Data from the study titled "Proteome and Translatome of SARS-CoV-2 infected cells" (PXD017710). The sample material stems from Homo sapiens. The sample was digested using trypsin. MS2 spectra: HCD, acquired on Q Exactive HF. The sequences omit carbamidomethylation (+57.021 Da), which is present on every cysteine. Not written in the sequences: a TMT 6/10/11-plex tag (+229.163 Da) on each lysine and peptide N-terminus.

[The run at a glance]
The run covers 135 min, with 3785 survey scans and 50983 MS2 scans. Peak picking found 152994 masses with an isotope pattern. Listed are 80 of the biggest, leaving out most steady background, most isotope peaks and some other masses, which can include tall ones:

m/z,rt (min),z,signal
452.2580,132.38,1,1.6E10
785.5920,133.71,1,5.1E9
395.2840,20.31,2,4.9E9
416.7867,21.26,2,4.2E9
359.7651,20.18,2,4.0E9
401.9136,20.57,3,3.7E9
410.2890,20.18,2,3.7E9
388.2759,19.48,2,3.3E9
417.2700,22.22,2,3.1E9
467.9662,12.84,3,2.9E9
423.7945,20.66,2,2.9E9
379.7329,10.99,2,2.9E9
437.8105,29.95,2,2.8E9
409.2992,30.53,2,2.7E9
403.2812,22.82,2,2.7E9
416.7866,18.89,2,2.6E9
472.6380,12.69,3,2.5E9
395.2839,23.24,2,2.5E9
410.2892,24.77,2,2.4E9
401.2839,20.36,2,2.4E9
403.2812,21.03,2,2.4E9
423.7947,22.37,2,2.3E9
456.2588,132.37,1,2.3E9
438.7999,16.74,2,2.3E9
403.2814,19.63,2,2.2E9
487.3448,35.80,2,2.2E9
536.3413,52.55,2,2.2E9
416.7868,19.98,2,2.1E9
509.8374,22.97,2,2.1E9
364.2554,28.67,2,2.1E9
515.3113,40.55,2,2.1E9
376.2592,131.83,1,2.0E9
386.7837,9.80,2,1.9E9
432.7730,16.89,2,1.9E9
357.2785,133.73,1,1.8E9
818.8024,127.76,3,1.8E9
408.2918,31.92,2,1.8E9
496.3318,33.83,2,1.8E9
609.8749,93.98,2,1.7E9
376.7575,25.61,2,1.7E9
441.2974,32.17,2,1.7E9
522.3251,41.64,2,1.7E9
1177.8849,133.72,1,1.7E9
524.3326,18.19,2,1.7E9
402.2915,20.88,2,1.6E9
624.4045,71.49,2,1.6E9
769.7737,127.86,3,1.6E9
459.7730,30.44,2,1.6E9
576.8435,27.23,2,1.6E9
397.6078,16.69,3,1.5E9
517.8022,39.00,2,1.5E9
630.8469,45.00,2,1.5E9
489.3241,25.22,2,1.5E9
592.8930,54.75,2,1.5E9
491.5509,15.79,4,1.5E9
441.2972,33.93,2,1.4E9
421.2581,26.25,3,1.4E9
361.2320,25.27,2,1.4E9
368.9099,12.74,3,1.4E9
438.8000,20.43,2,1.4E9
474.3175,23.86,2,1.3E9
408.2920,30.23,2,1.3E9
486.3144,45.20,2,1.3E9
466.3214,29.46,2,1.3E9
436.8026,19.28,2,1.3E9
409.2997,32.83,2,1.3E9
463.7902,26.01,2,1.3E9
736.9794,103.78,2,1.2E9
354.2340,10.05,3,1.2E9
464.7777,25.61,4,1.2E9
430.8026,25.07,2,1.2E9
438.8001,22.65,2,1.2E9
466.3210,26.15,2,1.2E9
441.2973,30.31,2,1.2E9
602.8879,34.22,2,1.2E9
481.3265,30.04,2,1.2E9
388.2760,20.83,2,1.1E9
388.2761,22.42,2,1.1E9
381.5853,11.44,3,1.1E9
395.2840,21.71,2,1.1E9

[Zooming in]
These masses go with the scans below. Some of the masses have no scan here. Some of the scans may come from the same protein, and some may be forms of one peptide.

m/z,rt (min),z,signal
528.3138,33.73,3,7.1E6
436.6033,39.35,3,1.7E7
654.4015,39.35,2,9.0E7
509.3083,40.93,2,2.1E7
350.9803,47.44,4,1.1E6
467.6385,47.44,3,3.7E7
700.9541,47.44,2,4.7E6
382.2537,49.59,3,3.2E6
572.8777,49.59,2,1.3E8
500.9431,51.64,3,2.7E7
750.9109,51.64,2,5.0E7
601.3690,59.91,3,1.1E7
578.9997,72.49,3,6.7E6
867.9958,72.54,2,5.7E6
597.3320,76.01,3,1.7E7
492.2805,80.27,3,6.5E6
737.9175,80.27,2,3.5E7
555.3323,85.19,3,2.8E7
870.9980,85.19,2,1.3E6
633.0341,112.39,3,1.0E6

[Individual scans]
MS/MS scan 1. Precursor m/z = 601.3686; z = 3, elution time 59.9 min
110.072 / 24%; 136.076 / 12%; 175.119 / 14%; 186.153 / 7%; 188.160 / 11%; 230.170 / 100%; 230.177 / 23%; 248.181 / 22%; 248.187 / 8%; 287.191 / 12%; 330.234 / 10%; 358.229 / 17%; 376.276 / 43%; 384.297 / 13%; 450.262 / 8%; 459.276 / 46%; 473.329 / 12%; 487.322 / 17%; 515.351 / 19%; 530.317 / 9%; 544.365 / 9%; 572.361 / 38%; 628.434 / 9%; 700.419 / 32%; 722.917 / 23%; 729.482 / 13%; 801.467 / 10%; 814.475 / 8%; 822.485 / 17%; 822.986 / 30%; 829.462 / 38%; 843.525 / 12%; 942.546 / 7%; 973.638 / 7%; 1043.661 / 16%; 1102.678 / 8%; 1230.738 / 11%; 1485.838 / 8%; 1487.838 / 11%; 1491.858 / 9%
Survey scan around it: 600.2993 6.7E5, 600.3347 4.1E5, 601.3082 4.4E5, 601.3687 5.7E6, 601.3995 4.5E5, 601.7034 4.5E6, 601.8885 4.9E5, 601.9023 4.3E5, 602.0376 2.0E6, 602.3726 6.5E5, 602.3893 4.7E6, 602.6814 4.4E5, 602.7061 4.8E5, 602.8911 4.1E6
Fragment annotation:
| m/z | ion |
|---|---|
| 376.276 | y1 |
| 973.638 | y6 |
| 487.322 | y6++ |
| 1102.678 | y7 |
| 1230.738 | y8 |
| 287.191 | b1 |
| 358.229 | b2 |
| 459.276 | b3 |
| 572.361 | b4 |
| 700.419 | b5 |
| 829.462 | b6 |
| 942.546 | b7 |
| 515.351 | y2-NH3 |
| 628.434 | y3-NH3 |
| 729.482 | y4-NH3 |
| 843.525 | y5-NH3 |
| 330.234 | a2 |
| 544.365 | a4 |
| 801.467 | a6 |
| 230.170 | whole tag |
Plausible peptides:
#1 GATIQELNTIRK, 0.99
From: Glycerate kinase (GLYCTK, Q8IVS8)

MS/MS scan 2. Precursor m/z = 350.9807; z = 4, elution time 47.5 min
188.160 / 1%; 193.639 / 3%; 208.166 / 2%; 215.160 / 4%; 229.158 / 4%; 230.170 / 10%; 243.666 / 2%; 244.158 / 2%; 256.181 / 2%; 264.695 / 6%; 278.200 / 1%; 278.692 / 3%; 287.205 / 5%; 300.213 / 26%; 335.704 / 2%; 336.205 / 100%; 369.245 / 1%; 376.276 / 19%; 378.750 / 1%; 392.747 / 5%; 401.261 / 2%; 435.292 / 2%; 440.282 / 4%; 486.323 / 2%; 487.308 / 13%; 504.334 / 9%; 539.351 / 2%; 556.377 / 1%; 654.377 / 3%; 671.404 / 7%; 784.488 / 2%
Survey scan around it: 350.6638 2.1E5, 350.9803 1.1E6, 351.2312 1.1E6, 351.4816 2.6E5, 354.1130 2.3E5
Fragment annotation:
| m/z | ion |
|---|---|
| 376.276 | y1 |
| 504.334 | y2 |
| 193.639 | b1++ |
| 229.158 | b2++ |
| 556.377 | b3 |
| 278.692 | b3++ |
| 671.404 | b4 |
| 336.205 | b4++ |
| 784.488 | b5 |
| 392.747 | b5++ |
| 486.323 | y2-H2O |
| 487.308 | y2-NH3 |
| 244.158 | y2-NH3++ |
| 440.282 | b2-NH3 |
| 539.351 | b3-NH3 |
| 654.377 | b4-NH3 |
| 230.170 | whole tag |
Plausible peptides:
#1 RAVDLIQK, 0.99
From: Flap endonuclease 1 (FEN1, P39748)

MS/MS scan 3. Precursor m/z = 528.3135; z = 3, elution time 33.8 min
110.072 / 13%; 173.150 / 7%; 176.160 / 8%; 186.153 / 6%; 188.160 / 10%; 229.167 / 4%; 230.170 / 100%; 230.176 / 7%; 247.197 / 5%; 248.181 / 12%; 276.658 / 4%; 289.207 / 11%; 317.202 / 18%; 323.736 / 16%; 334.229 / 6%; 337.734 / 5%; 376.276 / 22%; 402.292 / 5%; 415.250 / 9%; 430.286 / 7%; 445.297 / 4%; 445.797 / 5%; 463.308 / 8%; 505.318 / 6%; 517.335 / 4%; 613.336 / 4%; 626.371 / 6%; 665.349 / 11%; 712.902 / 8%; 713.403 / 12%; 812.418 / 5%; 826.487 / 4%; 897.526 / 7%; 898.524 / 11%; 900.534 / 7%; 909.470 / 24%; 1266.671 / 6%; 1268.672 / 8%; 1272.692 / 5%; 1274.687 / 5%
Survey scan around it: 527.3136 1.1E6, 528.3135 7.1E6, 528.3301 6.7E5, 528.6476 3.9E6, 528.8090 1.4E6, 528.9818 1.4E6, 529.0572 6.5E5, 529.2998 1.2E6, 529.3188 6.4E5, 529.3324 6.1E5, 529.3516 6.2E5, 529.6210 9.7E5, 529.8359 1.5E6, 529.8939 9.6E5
Fragment annotation:
| m/z | ion |
|---|---|
| 376.276 | y1 |
| 505.318 | y2 |
| 665.349 | y3 |
| 812.418 | y4 |
| 909.470 | y5 |
| 317.202 | b1 |
| 337.734 | b2++ |
| 289.207 | a1 |
| 230.170 | whole tag |
Plausible peptides:
#1 SKPFCEK, 0.99
From: Proteasome assembly chaperone 2 (PSMG2, Q969U7)

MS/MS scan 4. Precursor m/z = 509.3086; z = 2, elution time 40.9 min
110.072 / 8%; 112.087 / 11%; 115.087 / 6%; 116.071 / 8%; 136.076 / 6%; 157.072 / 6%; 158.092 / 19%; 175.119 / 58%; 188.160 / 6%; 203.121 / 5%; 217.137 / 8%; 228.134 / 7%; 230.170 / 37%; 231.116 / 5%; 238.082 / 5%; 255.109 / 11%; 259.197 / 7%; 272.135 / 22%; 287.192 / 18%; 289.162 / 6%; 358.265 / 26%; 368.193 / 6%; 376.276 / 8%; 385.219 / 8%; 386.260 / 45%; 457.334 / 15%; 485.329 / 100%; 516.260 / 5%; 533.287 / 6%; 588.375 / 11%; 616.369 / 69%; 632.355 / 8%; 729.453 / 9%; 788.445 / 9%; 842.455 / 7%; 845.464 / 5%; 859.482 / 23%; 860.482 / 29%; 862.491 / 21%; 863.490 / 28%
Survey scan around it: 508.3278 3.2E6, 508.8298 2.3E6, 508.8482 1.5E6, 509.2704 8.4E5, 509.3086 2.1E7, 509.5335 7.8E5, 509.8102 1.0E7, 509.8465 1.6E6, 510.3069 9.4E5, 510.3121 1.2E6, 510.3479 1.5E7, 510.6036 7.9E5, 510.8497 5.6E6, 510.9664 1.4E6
Fragment annotation:
| m/z | ion |
|---|---|
| 175.119 | y1 |
| 289.162 | y2 |
| 533.287 | y4 |
| 632.355 | y5 |
| 287.192 | b1 |
| 386.260 | b2 |
| 485.329 | b3 |
| 616.369 | b4 |
| 729.453 | b5 |
| 158.092 | y1-NH3 |
| 272.135 | y2-NH3 |
| 385.219 | y3-NH3 |
| 516.260 | y4-NH3 |
| 259.197 | a1 |
| 358.265 | a2 |
| 457.334 | a3 |
| 588.375 | a4 |
| 203.121 | int(VM-CO) |
| 228.134 | int(LN) |
| 231.116 | int(VM) |
| 112.087 | imm(R-NH3) |
| 230.170 | whole tag |
Plausible peptides:
#1 GVVMLNR, 0.99
From: Tyrosine-protein phosphatase non-receptor type 1 (PTPN1, P18031)

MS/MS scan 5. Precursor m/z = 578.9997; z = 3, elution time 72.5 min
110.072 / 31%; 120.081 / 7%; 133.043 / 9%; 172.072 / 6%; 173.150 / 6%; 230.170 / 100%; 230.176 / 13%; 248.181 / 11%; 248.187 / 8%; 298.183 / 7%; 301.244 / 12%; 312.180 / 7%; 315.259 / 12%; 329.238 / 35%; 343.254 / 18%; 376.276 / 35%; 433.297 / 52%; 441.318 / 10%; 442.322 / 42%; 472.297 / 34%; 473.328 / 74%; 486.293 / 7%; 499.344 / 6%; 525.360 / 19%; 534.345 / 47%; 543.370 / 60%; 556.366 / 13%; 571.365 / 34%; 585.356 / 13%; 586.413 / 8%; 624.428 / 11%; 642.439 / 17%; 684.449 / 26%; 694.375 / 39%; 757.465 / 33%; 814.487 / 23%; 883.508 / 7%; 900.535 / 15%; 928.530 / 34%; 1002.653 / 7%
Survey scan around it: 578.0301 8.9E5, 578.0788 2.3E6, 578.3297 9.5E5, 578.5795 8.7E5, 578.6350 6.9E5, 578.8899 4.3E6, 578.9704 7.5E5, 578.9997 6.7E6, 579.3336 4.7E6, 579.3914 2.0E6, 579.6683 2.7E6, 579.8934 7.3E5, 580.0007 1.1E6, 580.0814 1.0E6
Fragment annotation:
| m/z | ion |
|---|---|
| 376.276 | y1 |
| 433.297 | y2 |
| 534.345 | y3 |
| 694.375 | y4 |
| 329.238 | b1 |
| 442.322 | b2 |
| 543.370 | b3 |
| 642.439 | b4 |
| 757.465 | b5 |
| 814.487 | b6 |
| 928.530 | b7 |
| 525.360 | b3-H2O |
| 624.428 | b4-H2O |
| 301.244 | a1 |
| 900.535 | a7 |
| 172.072 | int(GN) |
| 133.043 | imm(C(cam)) |
| 230.170 | whole tag |
Plausible peptides:
#1 VITVDGNICTGK, 0.99
From: NADH dehydrogenase [ubiquinone] 1 alpha subcomplex subunit 10, mitochondrial (NDUFA10, O95299)

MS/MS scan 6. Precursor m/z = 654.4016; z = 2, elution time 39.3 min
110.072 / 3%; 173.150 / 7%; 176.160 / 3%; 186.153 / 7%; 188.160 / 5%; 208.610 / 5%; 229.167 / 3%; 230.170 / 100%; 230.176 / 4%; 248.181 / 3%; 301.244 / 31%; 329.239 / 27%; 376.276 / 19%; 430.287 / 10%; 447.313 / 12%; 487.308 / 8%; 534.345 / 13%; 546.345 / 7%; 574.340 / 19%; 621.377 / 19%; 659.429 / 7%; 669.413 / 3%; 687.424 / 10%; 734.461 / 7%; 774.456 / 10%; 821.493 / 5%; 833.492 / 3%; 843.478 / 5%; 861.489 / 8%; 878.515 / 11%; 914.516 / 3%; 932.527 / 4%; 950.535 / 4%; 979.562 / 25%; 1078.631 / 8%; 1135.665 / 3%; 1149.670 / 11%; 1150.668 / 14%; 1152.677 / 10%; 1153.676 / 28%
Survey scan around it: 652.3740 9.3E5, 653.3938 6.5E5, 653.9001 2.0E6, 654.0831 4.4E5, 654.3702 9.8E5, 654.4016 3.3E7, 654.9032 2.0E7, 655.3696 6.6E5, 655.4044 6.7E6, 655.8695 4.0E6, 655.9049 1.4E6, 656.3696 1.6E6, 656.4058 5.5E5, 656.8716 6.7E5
Fragment annotation:
| m/z | ion |
|---|---|
| 376.276 | y1 |
| 447.313 | y2 |
| 534.345 | y3 |
| 621.377 | y4 |
| 734.461 | y5 |
| 821.493 | y6 |
| 878.515 | y7 |
| 979.562 | y8 |
| 329.239 | b1 |
| 430.287 | b2 |
| 487.308 | b3 |
| 574.340 | b4 |
| 687.424 | b5 |
| 774.456 | b6 |
| 861.489 | b7 |
| 932.527 | b8 |
| 669.413 | b5-H2O |
| 843.478 | b7-H2O |
| 914.516 | b8-H2O |
| 301.244 | a1 |
| 546.345 | a4 |
| 659.429 | a5 |
| 833.492 | a7 |
| 230.170 | whole tag |
Plausible peptides:
#1 VTGSLSSAK, 0.99
From: Flap endonuclease 1 (FEN1, P39748)

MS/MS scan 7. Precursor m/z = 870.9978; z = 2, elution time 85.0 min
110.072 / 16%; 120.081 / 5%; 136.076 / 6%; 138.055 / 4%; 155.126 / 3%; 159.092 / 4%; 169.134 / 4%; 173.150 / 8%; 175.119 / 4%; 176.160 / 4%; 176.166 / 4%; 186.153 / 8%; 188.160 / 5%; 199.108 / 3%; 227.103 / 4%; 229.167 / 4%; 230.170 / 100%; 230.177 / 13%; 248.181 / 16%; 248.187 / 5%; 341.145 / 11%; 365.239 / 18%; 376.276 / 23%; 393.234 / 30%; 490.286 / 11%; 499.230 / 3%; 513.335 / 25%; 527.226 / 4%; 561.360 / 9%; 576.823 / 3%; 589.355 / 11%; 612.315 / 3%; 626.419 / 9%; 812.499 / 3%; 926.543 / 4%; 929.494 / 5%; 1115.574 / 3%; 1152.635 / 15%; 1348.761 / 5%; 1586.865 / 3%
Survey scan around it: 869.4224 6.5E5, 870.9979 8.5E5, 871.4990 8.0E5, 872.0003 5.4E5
Fragment annotation:
| m/z | ion |
|---|---|
| 376.276 | y1 |
| 513.335 | y2 |
| 626.419 | y3 |
| 812.499 | y4 |
| 926.543 | y5 |
| 1152.635 | y7 |
| 576.823 | y7++ |
| 1348.761 | y9 |
| 393.234 | b1 |
| 490.286 | b2 |
| 589.355 | b3 |
| 929.494 | b6 |
| 1115.574 | b7 |
| 365.239 | a1 |
| 561.360 | a3 |
| 199.108 | int(PE-CO) |
| 227.103 | int(PE) |
| 341.145 | int(PEN) |
| 527.226 | int(PENW) |
| 110.072 | imm(H) |
| 136.076 | imm(Y) |
| 159.092 | imm(W) |
| 230.170 | whole tag |
Plausible peptides:
#1 YPVPENWLHK, 0.99
From: Flap endonuclease 1 (FEN1, P39748)

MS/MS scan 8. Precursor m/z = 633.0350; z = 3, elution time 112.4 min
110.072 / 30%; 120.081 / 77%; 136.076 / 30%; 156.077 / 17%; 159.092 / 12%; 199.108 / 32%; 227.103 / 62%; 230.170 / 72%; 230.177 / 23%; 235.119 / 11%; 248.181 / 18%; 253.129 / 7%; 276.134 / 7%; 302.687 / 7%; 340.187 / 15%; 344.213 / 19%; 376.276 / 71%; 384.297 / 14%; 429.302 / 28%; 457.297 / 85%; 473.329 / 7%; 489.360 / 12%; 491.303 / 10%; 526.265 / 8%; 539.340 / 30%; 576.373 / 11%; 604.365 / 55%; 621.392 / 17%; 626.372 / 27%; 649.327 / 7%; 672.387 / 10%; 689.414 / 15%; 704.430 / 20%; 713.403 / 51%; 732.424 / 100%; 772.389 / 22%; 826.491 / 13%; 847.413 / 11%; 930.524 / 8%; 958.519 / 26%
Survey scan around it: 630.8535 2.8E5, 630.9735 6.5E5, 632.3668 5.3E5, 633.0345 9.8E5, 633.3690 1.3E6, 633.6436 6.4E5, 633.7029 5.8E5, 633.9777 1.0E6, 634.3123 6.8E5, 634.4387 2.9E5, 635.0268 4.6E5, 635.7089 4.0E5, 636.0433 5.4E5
Fragment annotation:
| m/z | ion |
|---|---|
| 376.276 | y1 |
| 539.340 | y2 |
| 626.372 | y3 |
| 713.403 | y4 |
| 826.491 | y5 |
| 344.213 | b2 |
| 457.297 | b3 |
| 604.365 | b4 |
| 732.424 | b5 |
| 958.519 | b7 |
| 429.302 | a3 |
| 576.373 | a4 |
| 704.430 | a5 |
| 930.524 | a7 |
| 199.108 | int(PE-CO) |
| 227.103 | int(PE) |
| 276.134 | int(FQ) |
| 340.187 | int(PEL) |
| 120.081 | imm(F) |
| 136.076 | imm(Y) |
| 230.170 | whole tag |
Plausible peptides:
#1 GGIFQPELLSSYK, 0.99
From: Unhealthy ribosome biogenesis protein 2 homolog (URB2, Q14146)

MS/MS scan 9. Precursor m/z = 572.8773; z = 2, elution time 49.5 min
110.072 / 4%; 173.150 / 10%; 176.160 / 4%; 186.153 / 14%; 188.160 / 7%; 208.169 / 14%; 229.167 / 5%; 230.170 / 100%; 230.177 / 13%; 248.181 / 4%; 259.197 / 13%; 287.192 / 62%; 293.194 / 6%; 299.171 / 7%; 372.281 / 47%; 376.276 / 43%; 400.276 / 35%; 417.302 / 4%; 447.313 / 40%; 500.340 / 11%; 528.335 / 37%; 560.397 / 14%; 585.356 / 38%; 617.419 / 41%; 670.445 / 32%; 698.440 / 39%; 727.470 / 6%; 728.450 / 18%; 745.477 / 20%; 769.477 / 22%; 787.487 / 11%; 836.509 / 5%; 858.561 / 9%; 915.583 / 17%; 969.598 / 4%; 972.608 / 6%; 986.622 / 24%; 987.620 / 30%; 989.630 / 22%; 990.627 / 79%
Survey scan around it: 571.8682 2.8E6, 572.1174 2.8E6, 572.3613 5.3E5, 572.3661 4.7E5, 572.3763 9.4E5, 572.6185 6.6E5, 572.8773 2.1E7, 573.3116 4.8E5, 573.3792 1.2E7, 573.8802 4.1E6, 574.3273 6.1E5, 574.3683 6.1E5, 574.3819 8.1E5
Fragment annotation:
| m/z | ion |
|---|---|
| 376.276 | y1 |
| 447.313 | y2 |
| 560.397 | y3 |
| 617.419 | y4 |
| 745.477 | y5 |
| 858.561 | y6 |
| 287.192 | b1 |
| 400.276 | b2 |
| 528.335 | b3 |
| 585.356 | b4 |
| 698.440 | b5 |
| 769.477 | b6 |
| 728.450 | y5-NH3 |
| 259.197 | a1 |
| 372.281 | a2 |
| 500.340 | a3 |
| 670.445 | a5 |
| 299.171 | int(IQG) |
| 230.170 | whole tag |
Plausible peptides:
#1 GIQGLAK, 0.99
From: Flap endonuclease 1 (FEN1, P39748)

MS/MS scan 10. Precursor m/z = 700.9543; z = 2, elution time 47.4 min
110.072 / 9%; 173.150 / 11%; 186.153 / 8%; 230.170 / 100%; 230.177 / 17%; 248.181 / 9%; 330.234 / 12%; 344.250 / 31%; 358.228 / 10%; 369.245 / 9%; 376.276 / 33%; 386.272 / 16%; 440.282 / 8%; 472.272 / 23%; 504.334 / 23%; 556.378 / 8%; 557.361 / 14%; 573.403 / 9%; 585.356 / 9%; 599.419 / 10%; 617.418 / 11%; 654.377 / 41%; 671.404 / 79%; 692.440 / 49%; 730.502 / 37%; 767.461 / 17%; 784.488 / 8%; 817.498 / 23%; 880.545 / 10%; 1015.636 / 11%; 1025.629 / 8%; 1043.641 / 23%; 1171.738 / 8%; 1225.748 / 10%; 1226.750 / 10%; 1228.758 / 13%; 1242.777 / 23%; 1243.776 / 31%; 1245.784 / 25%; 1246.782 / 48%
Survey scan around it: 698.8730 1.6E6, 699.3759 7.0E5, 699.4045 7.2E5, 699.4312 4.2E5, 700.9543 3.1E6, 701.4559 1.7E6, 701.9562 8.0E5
The same neutral mass as scan 2, in a different charge state and at about the same time. Recurring here: scan 2's b3, b4, b5, y1 and y2.
Fragment annotation:
| m/z | ion |
|---|---|
| 376.276 | y1 |
| 504.334 | y2 |
| 617.418 | y3 |
| 730.502 | y4 |
| 1015.636 | y7 |
| 386.272 | b1 |
| 556.378 | b3 |
| 671.404 | b4 |
| 784.488 | b5 |
| 1025.629 | b7 |
| 440.282 | b2-NH3 |
| 654.377 | b4-NH3 |
| 767.461 | b5-NH3 |
| 880.545 | b6-NH3 |
| 692.440 | precursor-NH3++ |
| 230.170 | whole tag |
Plausible peptides:
#1 RAVDLIQK, 0.99
From: Flap endonuclease 1 (FEN1, P39748)

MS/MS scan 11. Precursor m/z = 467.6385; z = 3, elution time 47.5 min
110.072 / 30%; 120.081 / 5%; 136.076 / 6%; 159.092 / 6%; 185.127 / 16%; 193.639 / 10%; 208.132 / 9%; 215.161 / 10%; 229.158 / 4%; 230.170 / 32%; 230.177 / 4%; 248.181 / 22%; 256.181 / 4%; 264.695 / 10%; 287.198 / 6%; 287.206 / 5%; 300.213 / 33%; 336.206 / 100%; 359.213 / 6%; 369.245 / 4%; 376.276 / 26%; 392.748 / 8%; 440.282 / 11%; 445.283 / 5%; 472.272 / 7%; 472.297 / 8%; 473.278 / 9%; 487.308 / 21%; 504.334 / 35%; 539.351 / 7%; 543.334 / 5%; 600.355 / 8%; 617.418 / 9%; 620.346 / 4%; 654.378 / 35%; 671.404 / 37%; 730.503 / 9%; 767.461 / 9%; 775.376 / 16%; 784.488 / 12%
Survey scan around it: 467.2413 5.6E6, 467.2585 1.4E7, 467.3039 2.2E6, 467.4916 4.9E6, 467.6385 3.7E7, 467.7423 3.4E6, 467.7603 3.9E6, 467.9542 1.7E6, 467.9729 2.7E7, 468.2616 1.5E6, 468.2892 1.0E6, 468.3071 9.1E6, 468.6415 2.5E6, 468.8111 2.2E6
Same neutral mass as scan 2, in a different charge state and at about the same time. Recurring here: scan 2's b1++, b2++, b4, b4++, b5, b5++, y1 and y2.
Fragment annotation:
| m/z | ion |
|---|---|
| 376.276 | y1 |
| 504.334 | y2 |
| 617.418 | y3 |
| 730.503 | y4 |
| 193.639 | b1++ |
| 229.158 | b2++ |
| 671.404 | b4 |
| 336.206 | b4++ |
| 784.488 | b5 |
| 392.748 | b5++ |
| 487.308 | y2-NH3 |
| 440.282 | b2-NH3 |
| 539.351 | b3-NH3 |
| 654.378 | b4-NH3 |
| 767.461 | b5-NH3 |
| 230.170 | whole tag |
Plausible peptides:
#1 RAVDLIQK, 0.99
From: Flap endonuclease 1 (FEN1, P39748)

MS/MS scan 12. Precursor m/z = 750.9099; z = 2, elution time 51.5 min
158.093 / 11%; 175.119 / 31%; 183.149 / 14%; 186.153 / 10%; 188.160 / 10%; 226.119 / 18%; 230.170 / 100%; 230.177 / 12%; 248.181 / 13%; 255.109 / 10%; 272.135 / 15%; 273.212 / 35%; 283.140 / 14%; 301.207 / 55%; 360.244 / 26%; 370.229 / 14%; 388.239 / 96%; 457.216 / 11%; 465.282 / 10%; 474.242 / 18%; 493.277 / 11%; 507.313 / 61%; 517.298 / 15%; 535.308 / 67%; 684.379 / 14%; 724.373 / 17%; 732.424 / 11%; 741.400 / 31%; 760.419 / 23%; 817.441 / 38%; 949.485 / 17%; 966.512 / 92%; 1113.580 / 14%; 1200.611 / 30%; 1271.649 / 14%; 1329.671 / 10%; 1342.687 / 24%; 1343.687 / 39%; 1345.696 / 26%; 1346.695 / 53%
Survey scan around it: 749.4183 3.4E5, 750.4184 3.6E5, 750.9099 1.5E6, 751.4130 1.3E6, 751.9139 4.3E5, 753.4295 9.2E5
Fragment annotation:
| m/z | ion |
|---|---|
| 175.119 | y1 |
| 474.242 | y5 |
| 684.379 | y7 |
| 741.400 | y8 |
| 966.512 | y10 |
| 1113.580 | y11 |
| 1200.611 | y12 |
| 301.207 | b1 |
| 388.239 | b2 |
| 535.308 | b3 |
| 760.419 | b5 |
| 817.441 | b6 |
| 158.093 | y1-NH3 |
| 272.135 | y2-NH3 |
| 457.216 | y5-NH3 |
| 724.373 | y8-NH3 |
| 949.485 | y10-NH3 |
| 370.229 | b2-H2O |
| 517.298 | b3-H2O |
| 273.212 | a1 |
| 360.244 | a2 |
| 507.313 | a3 |
| 732.424 | a5 |
| 226.119 | int(PQ) |
| 283.140 | int(PQG) |
| 493.277 | int(PQGPI) |
| 230.170 | whole tag |
Plausible peptides:
#1 ASFPQGPIGGANR, 0.99
From: Acyl-protein thioesterase 1 (LYPLA1, O75608)

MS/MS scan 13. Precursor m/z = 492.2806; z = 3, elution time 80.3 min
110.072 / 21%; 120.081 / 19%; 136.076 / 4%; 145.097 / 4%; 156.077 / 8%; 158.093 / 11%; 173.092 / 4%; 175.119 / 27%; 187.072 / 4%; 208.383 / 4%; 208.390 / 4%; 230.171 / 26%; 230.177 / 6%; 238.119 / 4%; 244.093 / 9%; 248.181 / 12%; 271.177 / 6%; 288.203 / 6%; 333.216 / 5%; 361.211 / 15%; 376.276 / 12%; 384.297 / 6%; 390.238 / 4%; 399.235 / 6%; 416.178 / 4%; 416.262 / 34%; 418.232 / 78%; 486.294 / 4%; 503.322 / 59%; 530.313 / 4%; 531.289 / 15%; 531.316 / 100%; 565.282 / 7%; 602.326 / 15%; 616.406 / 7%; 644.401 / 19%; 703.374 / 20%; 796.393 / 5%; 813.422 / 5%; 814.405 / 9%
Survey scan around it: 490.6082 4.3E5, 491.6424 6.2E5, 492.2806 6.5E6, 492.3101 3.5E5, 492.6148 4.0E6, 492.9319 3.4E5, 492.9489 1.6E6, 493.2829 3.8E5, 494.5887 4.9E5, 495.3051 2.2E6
Fragment annotation:
| m/z | ion |
|---|---|
| 175.119 | y1 |
| 288.203 | y2 |
| 416.262 | y3 |
| 531.289 | y4 |
| 602.326 | y5 |
| 703.374 | y6 |
| 361.211 | b1 |
| 418.232 | b2 |
| 531.316 | b3 |
| 644.401 | b4 |
| 158.093 | y1-NH3 |
| 271.177 | y2-NH3 |
| 399.235 | y3-NH3 |
| 813.422 | y7-H2O |
| 814.405 | y7-NH3 |
| 333.216 | a1 |
| 390.238 | a2 |
| 503.322 | a3 |
| 616.406 | a4 |
| 145.097 | int(TA-CO) |
| 173.092 | int(TA) |
| 187.072 | int(AD) |
| 244.093 | int(DQ) |
| 416.178 | int(QTAD) |
| 230.171 | whole tag |
Plausible peptides:
#1 MGLIQTADQLR, 0.99
From: Tyrosine-protein phosphatase non-receptor type 1 (PTPN1, P18031)

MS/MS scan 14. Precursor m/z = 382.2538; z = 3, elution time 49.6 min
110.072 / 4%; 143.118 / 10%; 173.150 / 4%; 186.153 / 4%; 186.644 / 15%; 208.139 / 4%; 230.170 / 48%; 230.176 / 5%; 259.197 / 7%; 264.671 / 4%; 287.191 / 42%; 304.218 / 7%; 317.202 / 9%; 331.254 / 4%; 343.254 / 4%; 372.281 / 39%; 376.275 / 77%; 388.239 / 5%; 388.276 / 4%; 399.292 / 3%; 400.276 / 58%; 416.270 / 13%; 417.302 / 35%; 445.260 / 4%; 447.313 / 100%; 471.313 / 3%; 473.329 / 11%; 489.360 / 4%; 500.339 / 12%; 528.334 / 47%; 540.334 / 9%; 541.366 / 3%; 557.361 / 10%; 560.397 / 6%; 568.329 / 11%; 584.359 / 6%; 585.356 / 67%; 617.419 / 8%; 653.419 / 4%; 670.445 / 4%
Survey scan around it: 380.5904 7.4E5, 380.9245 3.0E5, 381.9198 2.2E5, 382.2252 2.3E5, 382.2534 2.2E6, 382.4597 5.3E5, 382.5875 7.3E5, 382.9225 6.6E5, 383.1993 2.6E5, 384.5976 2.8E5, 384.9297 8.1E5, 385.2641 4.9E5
Same neutral mass as scan 9, at another charge and at about the same time. The peaks in common include that scan's b1, b2, b3, b4, y1, y2, y3 and y4.
Fragment annotation:
| m/z | ion |
|---|---|
| 376.275 | y1 |
| 447.313 | y2 |
| 560.397 | y3 |
| 617.419 | y4 |
| 287.191 | b1 |
| 400.276 | b2 |
| 528.334 | b3 |
| 585.356 | b4 |
| 568.329 | b4-NH3 |
| 259.197 | a1 |
| 372.281 | a2 |
| 500.339 | a3 |
| 557.361 | a4 |
| 230.170 | whole tag |
Plausible peptides:
#1 GIQGLAK, 0.99
From: Flap endonuclease 1 (FEN1, P39748)

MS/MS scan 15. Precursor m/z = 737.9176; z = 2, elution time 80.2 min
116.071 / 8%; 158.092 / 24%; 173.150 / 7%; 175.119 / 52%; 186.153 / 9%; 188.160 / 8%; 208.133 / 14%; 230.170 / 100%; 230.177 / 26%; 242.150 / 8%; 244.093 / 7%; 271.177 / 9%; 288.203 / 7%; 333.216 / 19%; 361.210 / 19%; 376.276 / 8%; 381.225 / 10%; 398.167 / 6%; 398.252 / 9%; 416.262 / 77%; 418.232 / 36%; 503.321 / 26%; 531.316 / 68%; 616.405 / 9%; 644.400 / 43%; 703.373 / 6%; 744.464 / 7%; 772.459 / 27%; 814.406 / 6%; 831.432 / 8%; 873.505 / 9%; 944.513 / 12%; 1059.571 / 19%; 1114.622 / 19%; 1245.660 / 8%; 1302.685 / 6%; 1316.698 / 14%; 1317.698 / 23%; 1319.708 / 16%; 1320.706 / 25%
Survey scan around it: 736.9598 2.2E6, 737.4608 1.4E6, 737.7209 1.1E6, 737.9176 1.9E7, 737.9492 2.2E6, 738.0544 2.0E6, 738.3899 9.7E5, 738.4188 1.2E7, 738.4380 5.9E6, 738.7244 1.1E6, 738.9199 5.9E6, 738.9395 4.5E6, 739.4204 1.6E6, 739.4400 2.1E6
The same neutral mass as scan 13, at another charge and at about the same time. Recurring here: that scan's b1, b2, b3, b4, y1, y2, y3 and y6.
Fragment annotation:
| m/z | ion |
|---|---|
| 175.119 | y1 |
| 288.203 | y2 |
| 416.262 | y3 |
| 703.373 | y6 |
| 831.432 | y7 |
| 944.513 | y8 |
| 1114.622 | y10 |
| 361.210 | b1 |
| 418.232 | b2 |
| 531.316 | b3 |
| 644.400 | b4 |
| 772.459 | b5 |
| 873.505 | b6 |
| 1059.571 | b8 |
| 158.092 | y1-NH3 |
| 271.177 | y2-NH3 |
| 398.252 | y3-H2O |
| 814.406 | y7-NH3 |
| 333.216 | a1 |
| 503.321 | a3 |
| 616.405 | a4 |
| 744.464 | a5 |
| 242.150 | int(IQ) |
| 244.093 | int(DQ) |
| 230.170 | whole tag |
Plausible peptides:
#1 MGLIQTADQLR, 0.99
From: Tyrosine-protein phosphatase non-receptor type 1 (PTPN1, P18031)

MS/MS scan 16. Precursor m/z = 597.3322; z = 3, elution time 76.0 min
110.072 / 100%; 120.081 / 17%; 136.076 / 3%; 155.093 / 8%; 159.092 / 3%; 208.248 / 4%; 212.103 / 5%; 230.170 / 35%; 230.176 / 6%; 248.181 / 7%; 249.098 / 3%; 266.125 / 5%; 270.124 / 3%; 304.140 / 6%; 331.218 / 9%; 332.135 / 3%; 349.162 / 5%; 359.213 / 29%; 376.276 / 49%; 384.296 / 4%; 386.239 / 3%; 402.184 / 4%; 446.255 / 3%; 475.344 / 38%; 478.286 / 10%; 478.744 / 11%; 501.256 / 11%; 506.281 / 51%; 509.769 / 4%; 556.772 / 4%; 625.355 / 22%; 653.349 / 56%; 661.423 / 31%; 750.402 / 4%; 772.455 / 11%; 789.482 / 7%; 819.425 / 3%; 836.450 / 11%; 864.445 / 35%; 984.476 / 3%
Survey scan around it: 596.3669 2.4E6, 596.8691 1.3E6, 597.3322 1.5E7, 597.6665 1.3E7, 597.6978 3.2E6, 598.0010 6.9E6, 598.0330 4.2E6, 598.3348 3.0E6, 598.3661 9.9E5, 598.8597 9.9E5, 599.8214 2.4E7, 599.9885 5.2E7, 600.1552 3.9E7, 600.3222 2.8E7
Fragment annotation:
| m/z | ion |
|---|---|
| 376.276 | y1 |
| 475.344 | y2 |
| 661.423 | y3 |
| 331.218 | y3++ |
| 789.482 | y4 |
| 359.213 | b1 |
| 506.281 | b2 |
| 653.349 | b3 |
| 750.402 | b4 |
| 864.445 | b5 |
| 501.256 | b6++ |
| 772.455 | y4-NH3 |
| 984.476 | b6-NH3 |
| 556.772 | b7-NH3++ |
| 478.286 | a2 |
| 625.355 | a3 |
| 836.450 | a5 |
| 212.103 | int(PN) |
| 266.125 | int(HQ) |
| 349.162 | int(PNH) |
| 110.072 | imm(H) |
| 120.081 | imm(F) |
| 159.092 | imm(W) |
| 230.170 | whole tag |
Plausible peptides:
#1 EFFPNHQWVK, 0.99
From: Tyrosine-protein phosphatase non-receptor type 1 (PTPN1, P18031)

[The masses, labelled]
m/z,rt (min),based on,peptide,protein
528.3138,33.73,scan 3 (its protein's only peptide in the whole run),SKPFCEK,PSMG2 (rests on one peptide)
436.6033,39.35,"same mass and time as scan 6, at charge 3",VTGSLSSAK,FEN1
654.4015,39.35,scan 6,VTGSLSSAK,FEN1
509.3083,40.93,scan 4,GVVMLNR,PTPN1
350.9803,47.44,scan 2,RAVDLIQK,FEN1
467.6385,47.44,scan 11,RAVDLIQK,FEN1
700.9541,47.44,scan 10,RAVDLIQK,FEN1
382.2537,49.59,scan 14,GIQGLAK,FEN1
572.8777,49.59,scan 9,GIQGLAK,FEN1
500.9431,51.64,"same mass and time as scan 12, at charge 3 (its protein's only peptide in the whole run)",ASFPQGPIGGANR,LYPLA1 (rests on one peptide)
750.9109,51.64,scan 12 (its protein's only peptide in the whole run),ASFPQGPIGGANR,LYPLA1 (rests on one peptide)
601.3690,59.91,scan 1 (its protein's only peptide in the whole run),GATIQELNTIRK,GLYCTK (rests on one peptide)
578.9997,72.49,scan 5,VITVDGNICTGK,NDUFA10
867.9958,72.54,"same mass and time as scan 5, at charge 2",VITVDGNICTGK,NDUFA10
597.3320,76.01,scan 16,EFFPNHQWVK,PTPN1
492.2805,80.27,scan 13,MGLIQTADQLR,PTPN1
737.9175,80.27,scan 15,MGLIQTADQLR,PTPN1
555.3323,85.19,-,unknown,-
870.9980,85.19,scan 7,YPVPENWLHK,FEN1
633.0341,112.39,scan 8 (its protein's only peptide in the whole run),GGIFQPELLSSYK,URB2 (rests on one peptide)

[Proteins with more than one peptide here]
- Scans 2, 6, 7, 9, 10, 11 and 14: 4 peptides of Flap endonuclease 1 (FEN1, P39748). These scans cover residues 2-8, 245-252, 268-277 and 346-354 of its 380 residues.
- Scans 4, 13, 15 and 16: 3 peptides of Tyrosine-protein phosphatase non-receptor type 1 (PTPN1, P18031). These scans cover residues 106-112, 258-268 and 326-335 of its 435 residues.